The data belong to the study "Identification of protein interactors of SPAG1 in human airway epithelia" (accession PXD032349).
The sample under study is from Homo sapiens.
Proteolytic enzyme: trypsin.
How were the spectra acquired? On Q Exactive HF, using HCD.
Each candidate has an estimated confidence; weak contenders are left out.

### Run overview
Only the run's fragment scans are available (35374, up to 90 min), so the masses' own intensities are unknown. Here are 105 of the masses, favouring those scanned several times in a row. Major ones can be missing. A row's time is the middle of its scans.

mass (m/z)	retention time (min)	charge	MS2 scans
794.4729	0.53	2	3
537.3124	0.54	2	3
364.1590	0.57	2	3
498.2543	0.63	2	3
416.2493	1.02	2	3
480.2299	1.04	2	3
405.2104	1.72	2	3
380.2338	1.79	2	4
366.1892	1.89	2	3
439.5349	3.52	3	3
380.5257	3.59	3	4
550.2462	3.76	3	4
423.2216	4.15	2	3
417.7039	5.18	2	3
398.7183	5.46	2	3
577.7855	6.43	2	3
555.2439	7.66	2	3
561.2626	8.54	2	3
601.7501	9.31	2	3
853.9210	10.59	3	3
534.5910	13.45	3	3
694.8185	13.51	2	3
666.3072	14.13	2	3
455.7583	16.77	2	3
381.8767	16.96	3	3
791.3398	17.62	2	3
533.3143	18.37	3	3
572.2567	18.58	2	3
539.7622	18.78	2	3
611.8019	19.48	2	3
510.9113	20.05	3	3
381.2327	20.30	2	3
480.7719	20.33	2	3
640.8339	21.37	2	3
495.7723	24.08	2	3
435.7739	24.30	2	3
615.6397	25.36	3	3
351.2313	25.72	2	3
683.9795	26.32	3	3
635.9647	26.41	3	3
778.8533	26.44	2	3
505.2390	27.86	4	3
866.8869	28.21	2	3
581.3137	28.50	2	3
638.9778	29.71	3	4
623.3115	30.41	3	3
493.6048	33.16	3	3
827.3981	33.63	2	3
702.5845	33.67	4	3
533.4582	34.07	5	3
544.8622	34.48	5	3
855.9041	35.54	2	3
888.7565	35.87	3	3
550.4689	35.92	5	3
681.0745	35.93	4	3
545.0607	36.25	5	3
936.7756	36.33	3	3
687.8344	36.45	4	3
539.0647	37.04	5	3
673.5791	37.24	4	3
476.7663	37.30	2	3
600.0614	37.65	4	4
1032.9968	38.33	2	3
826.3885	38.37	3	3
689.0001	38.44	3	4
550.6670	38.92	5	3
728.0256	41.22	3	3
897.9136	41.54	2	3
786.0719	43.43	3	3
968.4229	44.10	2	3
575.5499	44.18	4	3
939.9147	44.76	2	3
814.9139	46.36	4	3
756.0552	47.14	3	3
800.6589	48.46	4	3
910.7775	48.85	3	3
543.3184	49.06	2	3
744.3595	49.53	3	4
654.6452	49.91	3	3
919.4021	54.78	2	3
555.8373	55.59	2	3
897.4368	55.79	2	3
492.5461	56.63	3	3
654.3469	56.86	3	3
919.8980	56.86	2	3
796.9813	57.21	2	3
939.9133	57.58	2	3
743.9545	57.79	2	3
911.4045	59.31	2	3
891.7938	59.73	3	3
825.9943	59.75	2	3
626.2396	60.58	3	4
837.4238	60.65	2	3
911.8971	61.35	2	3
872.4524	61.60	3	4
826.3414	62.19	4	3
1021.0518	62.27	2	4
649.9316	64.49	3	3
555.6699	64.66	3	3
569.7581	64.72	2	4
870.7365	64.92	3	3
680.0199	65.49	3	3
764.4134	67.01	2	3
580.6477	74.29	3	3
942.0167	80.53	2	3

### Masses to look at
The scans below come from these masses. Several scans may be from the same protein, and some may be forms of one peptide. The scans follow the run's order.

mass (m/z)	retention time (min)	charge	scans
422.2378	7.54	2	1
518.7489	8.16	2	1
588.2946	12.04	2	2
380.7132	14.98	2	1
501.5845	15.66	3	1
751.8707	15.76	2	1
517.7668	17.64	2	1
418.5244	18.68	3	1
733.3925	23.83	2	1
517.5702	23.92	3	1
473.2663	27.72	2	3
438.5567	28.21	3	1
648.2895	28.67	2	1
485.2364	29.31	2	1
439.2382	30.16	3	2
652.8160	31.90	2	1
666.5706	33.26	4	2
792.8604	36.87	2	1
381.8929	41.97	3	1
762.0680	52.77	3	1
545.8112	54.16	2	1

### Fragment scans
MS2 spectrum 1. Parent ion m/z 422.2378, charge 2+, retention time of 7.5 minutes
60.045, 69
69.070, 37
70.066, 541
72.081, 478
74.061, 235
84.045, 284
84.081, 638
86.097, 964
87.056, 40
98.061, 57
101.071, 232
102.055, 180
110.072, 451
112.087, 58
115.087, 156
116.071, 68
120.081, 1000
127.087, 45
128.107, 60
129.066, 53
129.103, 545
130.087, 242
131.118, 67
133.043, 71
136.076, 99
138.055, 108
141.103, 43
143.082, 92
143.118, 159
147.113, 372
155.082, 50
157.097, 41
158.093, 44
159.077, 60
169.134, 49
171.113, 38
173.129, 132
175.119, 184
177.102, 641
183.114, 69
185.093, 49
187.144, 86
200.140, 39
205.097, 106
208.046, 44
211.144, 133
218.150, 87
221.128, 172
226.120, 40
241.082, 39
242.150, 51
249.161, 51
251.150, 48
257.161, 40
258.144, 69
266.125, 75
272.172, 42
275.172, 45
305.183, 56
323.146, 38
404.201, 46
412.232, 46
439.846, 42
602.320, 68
Annotated peaks: no assignments
First choice: no peptide assigned

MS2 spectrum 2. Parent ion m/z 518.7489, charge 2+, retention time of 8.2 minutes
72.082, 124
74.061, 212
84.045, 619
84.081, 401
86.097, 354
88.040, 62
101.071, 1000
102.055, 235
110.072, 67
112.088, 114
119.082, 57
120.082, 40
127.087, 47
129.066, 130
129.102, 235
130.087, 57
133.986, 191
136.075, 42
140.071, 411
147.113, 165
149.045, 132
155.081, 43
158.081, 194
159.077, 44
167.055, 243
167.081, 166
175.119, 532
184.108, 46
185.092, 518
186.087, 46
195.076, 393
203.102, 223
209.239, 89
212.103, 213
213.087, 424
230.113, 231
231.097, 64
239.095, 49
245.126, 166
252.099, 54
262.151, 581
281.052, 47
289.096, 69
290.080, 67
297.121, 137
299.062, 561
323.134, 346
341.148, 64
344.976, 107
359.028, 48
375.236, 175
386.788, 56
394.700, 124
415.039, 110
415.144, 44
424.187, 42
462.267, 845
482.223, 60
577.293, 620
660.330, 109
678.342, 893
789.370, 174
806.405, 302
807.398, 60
Annotated peaks: 175.119 y(1); 262.151 y(2); 375.236 y(3); 462.267 y(4); 577.293 y(5); 678.342 y(6); 806.405 y(7); 231.097 b(2); 245.126 y(2)-NH3; 660.330 y(6)-H2O; 789.370 y(7)-NH3; 394.700 y(7)-H2O++; 213.087 b(2)-H2O; 341.148 b(3)-H2O; 102.055 a(1); 203.102 a(2); 212.103 TQ-H2O internal; 230.113 TQ internal; 74.061 immonium T; 84.045 immonium E-H2O; 86.097 immonium L/I; 88.040 immonium D; 101.071 immonium Q; 112.088 immonium R-NH3
First choice: ETQTDSISR
Posterior probability: 99%
Source protein: Protein phosphatase 1 regulatory subunit 12A (PPP1R12A, O14974)

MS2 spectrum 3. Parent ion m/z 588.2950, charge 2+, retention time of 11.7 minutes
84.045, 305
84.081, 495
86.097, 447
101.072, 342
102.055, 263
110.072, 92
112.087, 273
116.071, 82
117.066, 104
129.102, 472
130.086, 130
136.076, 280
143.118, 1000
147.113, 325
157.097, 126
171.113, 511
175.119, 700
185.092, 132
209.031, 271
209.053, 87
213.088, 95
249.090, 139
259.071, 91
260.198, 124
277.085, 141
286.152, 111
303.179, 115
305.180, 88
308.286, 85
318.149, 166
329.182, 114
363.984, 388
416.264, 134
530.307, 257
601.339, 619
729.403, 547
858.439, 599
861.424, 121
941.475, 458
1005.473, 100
Annotated peaks: 175.119 y(1); 303.179 y(2); 416.264 y(3); 530.307 y(4); 601.339 y(5); 729.403 y(6); 858.439 y(7); 1005.473 y(8); 171.113 b(2); 318.149 b(3); 286.152 y(2)-NH3; 941.475 y(8)-CH4SO; 143.118 a(2); 249.090 M(ox)E-CO internal; 277.085 M(ox)E internal; 84.045 immonium E-H2O; 86.097 immonium L/I; 101.072 immonium Q; 102.055 immonium E; 112.087 immonium R-NH3
First choice: AVM(ox)EQANLQR
Posterior probability: 99%
Source protein: Heat shock 70 kDa protein 4L (HSPA4L, O95757)

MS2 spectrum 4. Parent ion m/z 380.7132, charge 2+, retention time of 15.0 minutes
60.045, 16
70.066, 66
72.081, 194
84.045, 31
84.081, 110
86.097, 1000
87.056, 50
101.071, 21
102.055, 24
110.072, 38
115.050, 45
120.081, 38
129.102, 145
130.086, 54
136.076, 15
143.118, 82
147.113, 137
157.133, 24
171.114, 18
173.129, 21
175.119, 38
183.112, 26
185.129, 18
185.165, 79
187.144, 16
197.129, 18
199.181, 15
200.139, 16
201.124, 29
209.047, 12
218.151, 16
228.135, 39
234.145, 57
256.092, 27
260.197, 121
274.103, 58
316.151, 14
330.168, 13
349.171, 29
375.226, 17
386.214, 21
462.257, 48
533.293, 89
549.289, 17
Annotated peaks: 147.113 y(1); 260.197 y(2); 375.226 y(3); 462.257 y(4); 533.293 y(5); 115.050 b(2); 228.135 b(3); 129.102 y(1)-H2O; 130.086 y(1)-NH3; 87.056 a(2); 200.139 a(3); 143.118 GL-CO internal; 157.133 LA-CO internal; 171.114 GL internal; 185.129 LA internal; 256.092 ASD-H2O internal; 274.103 ASD internal; 316.151 SDL internal; 60.045 immonium S; 84.081 immonium K-NH3; 86.097 immonium L/I
First choice: GGLASDLK
Posterior probability: 99%
Source protein: Villin-like protein (VILL, O15195)

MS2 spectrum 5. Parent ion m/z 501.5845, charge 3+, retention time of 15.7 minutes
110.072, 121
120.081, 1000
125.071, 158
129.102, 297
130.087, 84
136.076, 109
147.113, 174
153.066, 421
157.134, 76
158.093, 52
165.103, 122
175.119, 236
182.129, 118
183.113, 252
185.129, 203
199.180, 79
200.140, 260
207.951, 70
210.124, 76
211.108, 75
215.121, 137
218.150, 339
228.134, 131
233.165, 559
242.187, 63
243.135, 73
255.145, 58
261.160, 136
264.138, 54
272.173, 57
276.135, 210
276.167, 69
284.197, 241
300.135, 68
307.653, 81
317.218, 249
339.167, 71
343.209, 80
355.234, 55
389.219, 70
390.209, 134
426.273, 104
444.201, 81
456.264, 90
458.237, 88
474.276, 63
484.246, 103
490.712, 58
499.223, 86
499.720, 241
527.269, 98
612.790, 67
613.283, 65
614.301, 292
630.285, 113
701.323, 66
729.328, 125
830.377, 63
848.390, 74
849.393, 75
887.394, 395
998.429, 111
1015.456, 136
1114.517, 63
Annotated peaks: 175.119 y(1); 276.167 y(2); 390.209 y(3); 527.269 y(4); 264.138 y(4)++; 614.301 y(5); 307.653 y(5)++; 729.328 y(6); 830.377 y(7); 887.394 y(8); 444.201 y(8)++; 1015.456 y(9); 1114.517 y(10); 261.160 b(2); 389.219 b(3); 158.093 y(1)-NH3; 998.429 y(9)-NH3; 499.223 y(9)-H2O++; 499.720 y(9)-NH3++; 612.790 y(11)-H2O++; 613.283 y(11)-NH3++; 233.165 a(2); 200.140 QV-CO internal; 228.134 QV internal; 276.135 FQ internal; 110.072 immonium H; 120.081 immonium F
First choice: LFQVQGTDSHNTR
Posterior probability: 99%
Source protein: Villin-like protein (VILL, O15195)

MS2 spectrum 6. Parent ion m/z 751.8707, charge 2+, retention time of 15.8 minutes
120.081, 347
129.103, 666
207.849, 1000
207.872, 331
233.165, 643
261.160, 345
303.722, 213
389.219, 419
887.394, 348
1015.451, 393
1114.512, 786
Same neutral mass as scan 5, in a different charge state and at about the same time. Shared peaks include that scan's b(2), b(3), y(8), y(9) and y(10).
Annotated peaks: 887.394 y(8); 1015.451 y(9); 1114.512 y(10); 261.160 b(2); 389.219 b(3); 233.165 a(2); 120.081 immonium F
First choice: LFQVQGTDSHNTR
Posterior probability: 90%
Source protein: Villin-like protein (VILL, O15195)

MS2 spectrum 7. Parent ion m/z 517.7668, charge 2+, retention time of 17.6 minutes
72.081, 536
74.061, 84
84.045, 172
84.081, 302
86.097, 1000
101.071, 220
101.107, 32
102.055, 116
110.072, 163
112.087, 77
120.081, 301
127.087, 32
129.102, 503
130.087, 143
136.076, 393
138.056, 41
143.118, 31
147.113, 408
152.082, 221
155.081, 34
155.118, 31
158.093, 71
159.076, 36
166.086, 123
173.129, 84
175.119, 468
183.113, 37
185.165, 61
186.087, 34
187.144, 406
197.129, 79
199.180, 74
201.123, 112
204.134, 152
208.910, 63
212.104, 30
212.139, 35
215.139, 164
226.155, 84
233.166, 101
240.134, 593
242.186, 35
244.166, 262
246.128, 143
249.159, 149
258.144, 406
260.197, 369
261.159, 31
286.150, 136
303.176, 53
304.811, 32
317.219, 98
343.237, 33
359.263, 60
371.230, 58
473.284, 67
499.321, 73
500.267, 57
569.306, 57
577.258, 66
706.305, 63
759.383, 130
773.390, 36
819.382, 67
Annotated peaks: no assignments
First choice: no peptide assigned

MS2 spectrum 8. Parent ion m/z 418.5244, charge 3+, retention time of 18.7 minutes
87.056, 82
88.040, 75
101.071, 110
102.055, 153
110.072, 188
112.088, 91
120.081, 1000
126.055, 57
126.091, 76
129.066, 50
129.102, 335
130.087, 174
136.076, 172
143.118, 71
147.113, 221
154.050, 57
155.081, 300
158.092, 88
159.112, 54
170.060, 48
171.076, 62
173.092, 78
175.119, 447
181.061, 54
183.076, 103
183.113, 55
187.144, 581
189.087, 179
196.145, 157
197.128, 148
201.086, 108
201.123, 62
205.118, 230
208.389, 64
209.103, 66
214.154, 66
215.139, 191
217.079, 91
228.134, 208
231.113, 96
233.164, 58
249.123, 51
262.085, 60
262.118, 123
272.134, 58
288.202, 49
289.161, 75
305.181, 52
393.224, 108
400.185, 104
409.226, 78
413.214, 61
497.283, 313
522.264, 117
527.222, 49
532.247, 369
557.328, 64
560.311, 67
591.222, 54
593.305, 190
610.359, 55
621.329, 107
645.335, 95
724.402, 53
Annotated peaks: 175.119 y(1); 289.161 y(2); 532.247 y(4); 645.335 y(5); 201.086 b(2); 158.092 y(1)-NH3; 272.134 y(2)-NH3; 183.076 b(2)-H2O; 591.222 b(5)-H2O; 102.055 a(1); 173.092 a(2); 87.056 immonium N; 88.040 immonium D; 101.071 immonium Q; 112.088 immonium R-NH3; 120.081 immonium F
First choice: EAFNM(ox)IDQNR
Posterior probability: 99%
Source protein: Myosin regulatory light chain 12A (MYL12A, P19105) (or a close relative)

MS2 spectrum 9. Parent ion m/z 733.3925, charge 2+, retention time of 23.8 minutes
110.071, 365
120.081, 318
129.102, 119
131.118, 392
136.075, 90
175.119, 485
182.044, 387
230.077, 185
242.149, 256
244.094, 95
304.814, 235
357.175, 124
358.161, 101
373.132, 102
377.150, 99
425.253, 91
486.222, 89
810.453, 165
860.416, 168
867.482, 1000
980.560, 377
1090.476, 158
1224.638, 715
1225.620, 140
Annotated peaks: 175.119 y(1); 810.453 y(7); 867.482 y(8); 980.560 y(9); 1224.638 y(11); 242.149 b(2); 357.175 b(3); 486.222 b(4); 244.094 QD internal; 358.161 DEL internal; 373.132 QDE internal; 110.071 immonium H
First choice: LQDELGGQTVLHR
Posterior probability: 99%
Source protein: Villin-like protein (VILL, O15195)

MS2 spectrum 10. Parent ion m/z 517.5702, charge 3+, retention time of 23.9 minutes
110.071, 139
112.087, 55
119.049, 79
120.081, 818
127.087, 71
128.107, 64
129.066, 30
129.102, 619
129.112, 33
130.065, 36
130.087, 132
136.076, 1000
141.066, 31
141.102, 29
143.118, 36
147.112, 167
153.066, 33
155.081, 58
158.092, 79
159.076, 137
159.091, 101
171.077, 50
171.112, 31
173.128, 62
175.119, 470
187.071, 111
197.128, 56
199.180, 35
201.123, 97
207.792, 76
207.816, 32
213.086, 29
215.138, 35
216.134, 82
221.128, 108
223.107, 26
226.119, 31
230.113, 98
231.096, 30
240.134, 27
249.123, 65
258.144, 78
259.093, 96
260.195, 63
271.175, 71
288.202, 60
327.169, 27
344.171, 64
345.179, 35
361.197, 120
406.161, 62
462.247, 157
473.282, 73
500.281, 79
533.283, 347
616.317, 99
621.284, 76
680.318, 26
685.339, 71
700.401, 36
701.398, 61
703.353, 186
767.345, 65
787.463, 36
Annotated peaks: 175.119 y(1); 361.197 y(2); 462.247 y(3); 533.283 y(4); 680.318 y(5); 767.345 y(6); 216.134 b(2); 345.179 b(3); 621.284 b(5); 158.092 y(1)-NH3; 344.171 y(2)-NH3; 258.144 y(4)-H2O++; 616.317 y(5)-CH4SO; 703.353 y(6)-CH4SO; 327.169 b(3)-H2O; 231.096 EE-CO internal; 259.093 EE internal; 406.161 EEF internal; 112.087 immonium R-NH3; 120.081 immonium F; 129.112 immonium R; 136.076 immonium Y; 159.091 immonium W
First choice: SKEEFYSM(ox)ATWR
Posterior probability: 99%
Source protein: Villin-like protein (VILL, O15195)

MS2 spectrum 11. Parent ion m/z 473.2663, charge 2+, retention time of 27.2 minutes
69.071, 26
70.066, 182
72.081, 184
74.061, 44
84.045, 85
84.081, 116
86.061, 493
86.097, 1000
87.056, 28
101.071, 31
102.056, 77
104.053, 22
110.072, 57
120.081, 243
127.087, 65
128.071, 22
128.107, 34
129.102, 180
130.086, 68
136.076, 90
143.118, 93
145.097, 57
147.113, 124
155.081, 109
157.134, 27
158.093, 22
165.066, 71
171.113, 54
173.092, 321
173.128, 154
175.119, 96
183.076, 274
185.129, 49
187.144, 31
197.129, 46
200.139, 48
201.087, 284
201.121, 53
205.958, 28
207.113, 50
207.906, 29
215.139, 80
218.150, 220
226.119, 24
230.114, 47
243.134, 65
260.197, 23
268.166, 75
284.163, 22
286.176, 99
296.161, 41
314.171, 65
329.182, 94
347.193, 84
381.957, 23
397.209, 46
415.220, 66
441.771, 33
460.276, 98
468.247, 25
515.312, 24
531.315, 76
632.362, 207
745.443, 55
Annotated peaks: 147.113 y(1); 260.197 y(2); 632.362 y(5); 745.443 y(6); 201.087 b(2); 314.171 b(3); 129.102 y(1)-H2O; 130.086 y(1)-NH3; 183.076 b(2)-H2O; 296.161 b(3)-H2O; 102.056 a(1); 173.092 a(2); 286.176 a(3); 84.045 immonium E-H2O; 84.081 immonium K-NH3; 86.097 immonium L/I
First choice: EALEKDIK
Posterior probability: 85%
Not ruled out: something else (15%)
Source protein: Apoptotic protease-activating factor 1 (APAF1, O14727)

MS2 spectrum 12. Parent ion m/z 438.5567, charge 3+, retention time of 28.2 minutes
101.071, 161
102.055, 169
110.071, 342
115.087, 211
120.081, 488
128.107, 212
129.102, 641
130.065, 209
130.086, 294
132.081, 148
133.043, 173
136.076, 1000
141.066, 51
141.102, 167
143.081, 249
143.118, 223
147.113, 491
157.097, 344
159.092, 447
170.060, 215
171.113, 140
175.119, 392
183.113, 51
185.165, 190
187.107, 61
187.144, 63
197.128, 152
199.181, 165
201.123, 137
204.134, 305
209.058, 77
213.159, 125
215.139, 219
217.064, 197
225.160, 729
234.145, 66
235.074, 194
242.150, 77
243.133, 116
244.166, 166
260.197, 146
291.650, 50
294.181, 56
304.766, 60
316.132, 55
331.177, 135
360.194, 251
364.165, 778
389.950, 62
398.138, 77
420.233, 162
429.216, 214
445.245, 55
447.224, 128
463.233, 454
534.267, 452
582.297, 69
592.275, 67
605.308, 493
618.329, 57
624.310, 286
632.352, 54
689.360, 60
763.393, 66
Annotated peaks: 147.113 y(1); 204.134 y(2); 364.165 y(3); 463.233 y(4); 534.267 y(5); 605.308 y(6); 213.159 b(2); 360.194 b(3); 447.224 b(4); 129.102 y(1)-H2O; 130.086 y(1)-NH3; 187.107 y(2)-NH3; 429.216 b(4)-H2O; 592.275 b(5)-H2O; 185.165 a(2); 242.150 VAA internal; 398.138 M(ox)SY internal; 133.043 immonium C(cam); 136.076 immonium Y
First choice: LVM(ox)SYVAAVC(cam)GK
Posterior probability: 99%
Source protein: Unconventional myosin-Ib (MYO1B, O43795) (or a close relative)

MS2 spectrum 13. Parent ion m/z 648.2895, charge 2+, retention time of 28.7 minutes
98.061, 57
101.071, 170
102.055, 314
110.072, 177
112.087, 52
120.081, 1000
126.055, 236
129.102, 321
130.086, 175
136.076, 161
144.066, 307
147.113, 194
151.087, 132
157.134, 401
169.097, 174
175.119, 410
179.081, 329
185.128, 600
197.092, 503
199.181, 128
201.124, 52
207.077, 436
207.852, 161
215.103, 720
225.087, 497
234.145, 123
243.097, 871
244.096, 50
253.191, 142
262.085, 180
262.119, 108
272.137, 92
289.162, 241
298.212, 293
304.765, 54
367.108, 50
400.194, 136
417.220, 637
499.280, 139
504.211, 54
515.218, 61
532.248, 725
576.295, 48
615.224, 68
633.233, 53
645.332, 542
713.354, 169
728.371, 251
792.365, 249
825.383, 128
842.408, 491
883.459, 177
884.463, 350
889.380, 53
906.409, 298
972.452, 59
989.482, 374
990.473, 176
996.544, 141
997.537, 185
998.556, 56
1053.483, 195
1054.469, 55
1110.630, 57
Against scan 8, this peptide measures about 42.01 Da heavier. Shared peaks include scan 8's y(1), y(2), y(4) and y(5). Shifted by that mass: scan 8's b(2) to 243.097.
Annotated peaks: 175.119 y(1); 289.162 y(2); 417.220 y(3); 532.248 y(4); 645.332 y(5); 792.365 y(6); 906.409 y(7); 1053.483 y(8); 243.097 b(2); 504.211 b(4); 272.137 y(2)-NH3; 400.194 y(3)-NH3; 515.218 y(4)-NH3; 728.371 y(6)-CH4SO; 842.408 y(7)-CH4SO; 889.380 y(7)-NH3; 989.482 y(8)-CH4SO; 225.087 b(2)-H2O; 633.233 b(5)-H2O; 144.066 a(1); 215.103 a(2); 262.085 NM(ox) internal; 262.119 FN internal; 101.071 immonium Q; 102.055 immonium E; 112.087 immonium R-NH3; 120.081 immonium F
First choice: (ac)-EAFNM(ox)IDQNR
Posterior probability: 85%
Not ruled out: something else (15%)
Source protein: Myosin regulatory light chain 12A (MYL12A, P19105) (or a close relative)

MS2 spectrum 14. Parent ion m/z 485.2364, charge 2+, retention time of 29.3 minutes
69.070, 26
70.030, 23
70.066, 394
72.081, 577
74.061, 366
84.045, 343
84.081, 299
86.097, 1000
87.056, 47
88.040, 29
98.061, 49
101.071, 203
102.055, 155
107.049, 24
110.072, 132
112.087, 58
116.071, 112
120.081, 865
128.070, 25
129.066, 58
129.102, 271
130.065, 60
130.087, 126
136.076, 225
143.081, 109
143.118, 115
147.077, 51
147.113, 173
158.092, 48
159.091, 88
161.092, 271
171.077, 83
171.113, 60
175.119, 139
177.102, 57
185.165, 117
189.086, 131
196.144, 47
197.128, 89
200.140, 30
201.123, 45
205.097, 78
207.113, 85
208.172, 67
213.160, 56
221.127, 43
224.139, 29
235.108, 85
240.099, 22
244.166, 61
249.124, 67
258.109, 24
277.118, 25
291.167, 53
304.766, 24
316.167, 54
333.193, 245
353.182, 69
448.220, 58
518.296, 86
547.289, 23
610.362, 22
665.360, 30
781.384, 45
Annotated peaks: 147.113 y(1); 333.193 y(2); 448.220 y(3); 547.289 y(4); 781.384 y(6); 189.086 b(2); 129.102 y(1)-H2O; 130.087 y(1)-NH3; 316.167 y(2)-NH3; 171.077 b(2)-H2O; 258.109 b(3)-H2O; 74.061 a(1); 161.092 a(2); 72.081 immonium V; 84.081 immonium K-NH3; 88.040 immonium D; 120.081 immonium F; 159.091 immonium W
First choice: TSSFVDWK
Posterior probability: 99%
Source protein: AP-1 complex subunit sigma-3 (AP1S3, Q96PC3)

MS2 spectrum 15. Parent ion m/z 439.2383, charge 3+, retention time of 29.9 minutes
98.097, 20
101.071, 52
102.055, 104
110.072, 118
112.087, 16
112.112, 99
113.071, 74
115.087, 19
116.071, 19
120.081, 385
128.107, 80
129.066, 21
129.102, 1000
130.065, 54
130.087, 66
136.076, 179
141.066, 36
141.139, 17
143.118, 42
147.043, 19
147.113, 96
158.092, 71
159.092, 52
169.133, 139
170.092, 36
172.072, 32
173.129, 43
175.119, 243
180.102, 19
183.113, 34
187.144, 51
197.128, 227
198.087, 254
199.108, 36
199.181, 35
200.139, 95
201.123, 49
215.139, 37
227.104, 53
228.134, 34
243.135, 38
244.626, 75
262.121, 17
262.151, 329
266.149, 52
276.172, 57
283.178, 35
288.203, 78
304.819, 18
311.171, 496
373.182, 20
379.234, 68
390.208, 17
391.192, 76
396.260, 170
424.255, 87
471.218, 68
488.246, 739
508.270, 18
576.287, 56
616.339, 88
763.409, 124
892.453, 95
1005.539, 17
Annotated peaks: 175.119 y(1); 262.151 y(2); 391.192 y(3); 488.246 y(4); 244.626 y(4)++; 616.339 y(5); 763.409 y(6); 892.453 y(7); 1005.539 y(8); 197.128 b(2); 311.171 b(3); 424.255 b(4); 158.092 y(1)-NH3; 373.182 y(3)-H2O; 471.218 y(4)-NH3; 112.112 a(1); 169.133 a(2); 283.178 a(3); 396.260 a(4); 172.072 GN internal; 199.108 PE-CO internal; 200.139 NI-CO internal; 215.139 IE-CO internal; 227.104 PE internal; 228.134 NI internal; 243.135 IE internal; 276.172 FK internal; 102.055 immonium E; 112.087 immonium R-NH3; 120.081 immonium F
First choice: (+26)-LGNIEFKPESR
Posterior probability: 90%
Source protein: Unconventional myosin-Ib (MYO1B, O43795)

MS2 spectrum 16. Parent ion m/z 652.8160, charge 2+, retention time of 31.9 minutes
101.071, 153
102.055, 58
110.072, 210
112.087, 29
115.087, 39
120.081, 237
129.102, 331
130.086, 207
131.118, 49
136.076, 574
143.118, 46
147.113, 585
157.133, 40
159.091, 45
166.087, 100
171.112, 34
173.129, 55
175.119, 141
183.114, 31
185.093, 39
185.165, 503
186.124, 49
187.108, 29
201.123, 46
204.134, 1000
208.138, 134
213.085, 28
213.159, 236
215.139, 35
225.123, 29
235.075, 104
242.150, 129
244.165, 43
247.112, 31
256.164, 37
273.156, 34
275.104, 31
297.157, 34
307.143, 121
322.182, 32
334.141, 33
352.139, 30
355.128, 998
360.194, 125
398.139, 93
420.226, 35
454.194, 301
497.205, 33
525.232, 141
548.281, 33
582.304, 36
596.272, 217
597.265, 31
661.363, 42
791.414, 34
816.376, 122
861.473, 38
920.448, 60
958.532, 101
Relative to scan 12, this peptide measures about 9.03 Da lighter. The peaks in common include scan 12's b(2), b(3), y(1) and y(2). Shifted by that mass: scan 12's y(3) to 355.128, y(4) to 454.194, y(5) to 525.232, y(6) to 596.272.
Annotated peaks: 147.113 y(1); 204.134 y(2); 355.128 y(3); 454.194 y(4); 525.232 y(5); 596.272 y(6); 213.159 b(2); 360.194 b(3); 129.102 y(1)-H2O; 130.086 y(1)-NH3; 186.124 y(2)-H2O; 187.108 y(2)-NH3; 185.165 a(2); 143.118 VA-CO internal; 171.112 VA internal; 235.075 M(ox)S internal; 242.150 VAA internal; 247.112 VM(ox) internal; 334.141 VM(ox)S internal; 398.139 M(ox)SY internal; 497.205 VM(ox)SY internal; 136.076 immonium Y
First choice: LVM(ox)SYVAAVC(triox)GK
Posterior probability: 90%
Source protein: Unconventional myosin-Ib (MYO1B, O43795) (or a close relative)

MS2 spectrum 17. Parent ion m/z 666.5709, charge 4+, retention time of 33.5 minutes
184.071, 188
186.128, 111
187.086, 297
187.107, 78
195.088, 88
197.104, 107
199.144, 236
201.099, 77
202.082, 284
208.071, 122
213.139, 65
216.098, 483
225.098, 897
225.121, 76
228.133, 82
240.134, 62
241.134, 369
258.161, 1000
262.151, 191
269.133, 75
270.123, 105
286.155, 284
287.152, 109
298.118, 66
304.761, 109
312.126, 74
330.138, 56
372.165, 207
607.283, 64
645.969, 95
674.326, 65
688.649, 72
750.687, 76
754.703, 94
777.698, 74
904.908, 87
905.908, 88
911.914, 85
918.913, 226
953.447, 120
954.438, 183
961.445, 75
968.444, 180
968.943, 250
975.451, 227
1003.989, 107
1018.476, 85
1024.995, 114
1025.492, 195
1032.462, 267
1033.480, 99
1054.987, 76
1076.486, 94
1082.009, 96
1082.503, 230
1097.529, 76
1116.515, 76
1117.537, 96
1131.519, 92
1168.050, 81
Annotated peaks: no assignments
First choice: unknown

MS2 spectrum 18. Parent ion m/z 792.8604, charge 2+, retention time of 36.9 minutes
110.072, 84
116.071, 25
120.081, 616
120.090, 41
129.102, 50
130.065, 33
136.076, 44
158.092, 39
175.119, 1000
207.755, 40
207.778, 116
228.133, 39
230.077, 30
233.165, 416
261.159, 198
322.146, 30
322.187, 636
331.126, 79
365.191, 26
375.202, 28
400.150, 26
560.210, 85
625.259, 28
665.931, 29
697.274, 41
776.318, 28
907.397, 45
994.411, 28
Annotated peaks: 175.119 y(1); 322.187 y(2); 560.210 y(4); 697.274 y(5); 907.397 y(7); 261.159 b(2); 375.202 b(3); 158.092 y(1)-NH3; 776.318 y(6)-H2O; 233.165 a(2); 228.133 LN internal; 230.077 ND internal; 331.126 NDT internal; 110.072 immonium H; 120.081 immonium F
First choice: FLNDTSLPHSC(triox)FR
Posterior probability: 85%
Not ruled out: something else (15%)
Source protein: Unconventional myosin-Ib (MYO1B, O43795)

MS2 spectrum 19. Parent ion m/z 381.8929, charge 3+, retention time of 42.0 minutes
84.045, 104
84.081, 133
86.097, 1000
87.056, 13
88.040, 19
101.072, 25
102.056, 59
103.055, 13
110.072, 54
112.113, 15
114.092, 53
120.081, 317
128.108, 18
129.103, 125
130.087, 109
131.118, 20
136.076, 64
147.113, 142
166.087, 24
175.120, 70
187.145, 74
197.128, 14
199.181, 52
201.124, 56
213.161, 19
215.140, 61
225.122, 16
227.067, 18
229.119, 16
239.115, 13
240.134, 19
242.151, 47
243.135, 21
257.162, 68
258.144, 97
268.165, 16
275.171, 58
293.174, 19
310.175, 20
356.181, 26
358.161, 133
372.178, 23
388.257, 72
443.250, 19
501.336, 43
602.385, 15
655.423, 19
Annotated peaks: 147.113 y(1); 275.171 y(2); 388.257 y(3); 501.336 y(4); 602.385 y(5); 243.135 b(2); 358.161 b(3); 129.103 y(1)-H2O; 130.087 y(1)-NH3; 257.162 y(2)-H2O; 258.144 y(2)-NH3; 655.423 y(6)-H2O; 225.122 b(2)-H2O; 215.140 a(2); 201.124 DL-CO internal; 229.119 DL internal; 242.151 IQ internal; 84.045 immonium E-H2O; 84.081 immonium K-NH3; 86.097 immonium L/I; 88.040 immonium D; 101.072 immonium Q; 102.056 immonium E
First choice: LEDLATLIQK
Posterior probability: 99%
Source protein: Unconventional myosin-Ib (MYO1B, O43795)

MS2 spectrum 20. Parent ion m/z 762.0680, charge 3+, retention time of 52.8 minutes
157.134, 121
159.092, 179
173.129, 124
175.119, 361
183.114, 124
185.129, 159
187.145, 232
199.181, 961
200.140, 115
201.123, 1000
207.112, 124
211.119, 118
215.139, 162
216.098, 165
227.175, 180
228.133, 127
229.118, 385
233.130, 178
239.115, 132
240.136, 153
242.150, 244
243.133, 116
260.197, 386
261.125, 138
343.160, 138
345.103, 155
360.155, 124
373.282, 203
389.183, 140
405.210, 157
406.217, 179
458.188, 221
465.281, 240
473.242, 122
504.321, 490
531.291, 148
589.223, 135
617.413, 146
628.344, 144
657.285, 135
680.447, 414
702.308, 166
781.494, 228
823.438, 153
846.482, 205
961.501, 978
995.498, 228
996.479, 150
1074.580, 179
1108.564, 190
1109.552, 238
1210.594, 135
Annotated peaks: no assignments
First choice: unassigned

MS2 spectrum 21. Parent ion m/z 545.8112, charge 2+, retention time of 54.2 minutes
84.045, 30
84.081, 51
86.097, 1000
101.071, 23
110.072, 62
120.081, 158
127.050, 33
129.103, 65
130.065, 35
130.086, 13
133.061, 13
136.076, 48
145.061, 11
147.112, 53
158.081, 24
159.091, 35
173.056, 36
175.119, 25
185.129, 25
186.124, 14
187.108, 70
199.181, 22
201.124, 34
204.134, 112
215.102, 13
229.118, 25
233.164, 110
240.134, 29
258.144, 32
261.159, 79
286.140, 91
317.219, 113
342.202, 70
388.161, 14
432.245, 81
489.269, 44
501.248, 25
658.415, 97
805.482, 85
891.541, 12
Annotated peaks: 147.112 y(1); 204.134 y(2); 317.219 y(3); 432.245 y(4); 658.415 y(6); 805.482 y(7); 173.056 b(2); 286.140 b(3); 129.103 y(1)-H2O; 130.086 y(1)-NH3; 186.124 y(2)-H2O; 187.108 y(2)-NH3; 145.061 a(2); 258.144 a(3); 201.124 DI-CO internal; 229.118 DI internal; 233.164 IF-CO internal; 261.159 IF internal; 342.202 LLD internal; 489.269 DIFL internal; 84.081 immonium K-NH3; 86.097 immonium L/I; 120.081 immonium F
First choice: GDIFLLDLGK
Posterior probability: 99%
Source protein: Villin-like protein (VILL, O15195)

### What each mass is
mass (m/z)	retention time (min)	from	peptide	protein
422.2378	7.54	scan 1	not assigned	-
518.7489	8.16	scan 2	ETQTDSISR	PPP1R12A
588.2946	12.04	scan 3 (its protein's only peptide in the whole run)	AVM(ox)EQANLQR	HSPA4L (rests on one peptide)
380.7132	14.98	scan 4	GGLASDLK	VILL
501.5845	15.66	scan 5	LFQVQGTDSHNTR	VILL
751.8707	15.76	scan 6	LFQVQGTDSHNTR	VILL
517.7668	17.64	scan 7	not assigned	-
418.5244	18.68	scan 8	EAFNM(ox)IDQNR	MYL12A (or a close relative)
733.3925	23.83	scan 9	LQDELGGQTVLHR	VILL
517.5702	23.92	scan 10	SKEEFYSM(ox)ATWR	VILL
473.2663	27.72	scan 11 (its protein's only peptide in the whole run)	EALEKDIK	APAF1 (rests on one peptide)
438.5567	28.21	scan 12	LVM(ox)SYVAAVC(cam)GK	MYO1B (or a close relative)
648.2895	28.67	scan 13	(ac)-EAFNM(ox)IDQNR	MYL12A (or a close relative)
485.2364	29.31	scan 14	TSSFVDWK	AP1S3
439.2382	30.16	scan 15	(+26)-LGNIEFKPESR	MYO1B
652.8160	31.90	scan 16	LVM(ox)SYVAAVC(triox)GK	MYO1B (or a close relative)
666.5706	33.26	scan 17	not assigned	-
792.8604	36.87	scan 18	FLNDTSLPHSC(triox)FR	MYO1B
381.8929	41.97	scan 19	LEDLATLIQK	MYO1B
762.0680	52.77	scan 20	not assigned	-
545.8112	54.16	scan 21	GDIFLLDLGK	VILL

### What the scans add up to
- Scans 4, 5, 6, 9, 10 and 21: 5 peptides of Villin-like protein (VILL, O15195). These scans cover residues 83-95, 118-125, 161-170, 510-522 and 834-845 of its 856 residues.
- Scans 12, 15, 16, 18 and 19: 4 peptides of Unconventional myosin-Ib (MYO1B, O43795). These scans cover residues 120-131, 281-291, 499-511 and 704-713 of its 1136 residues. 1 of the peptides could also come from a close relative.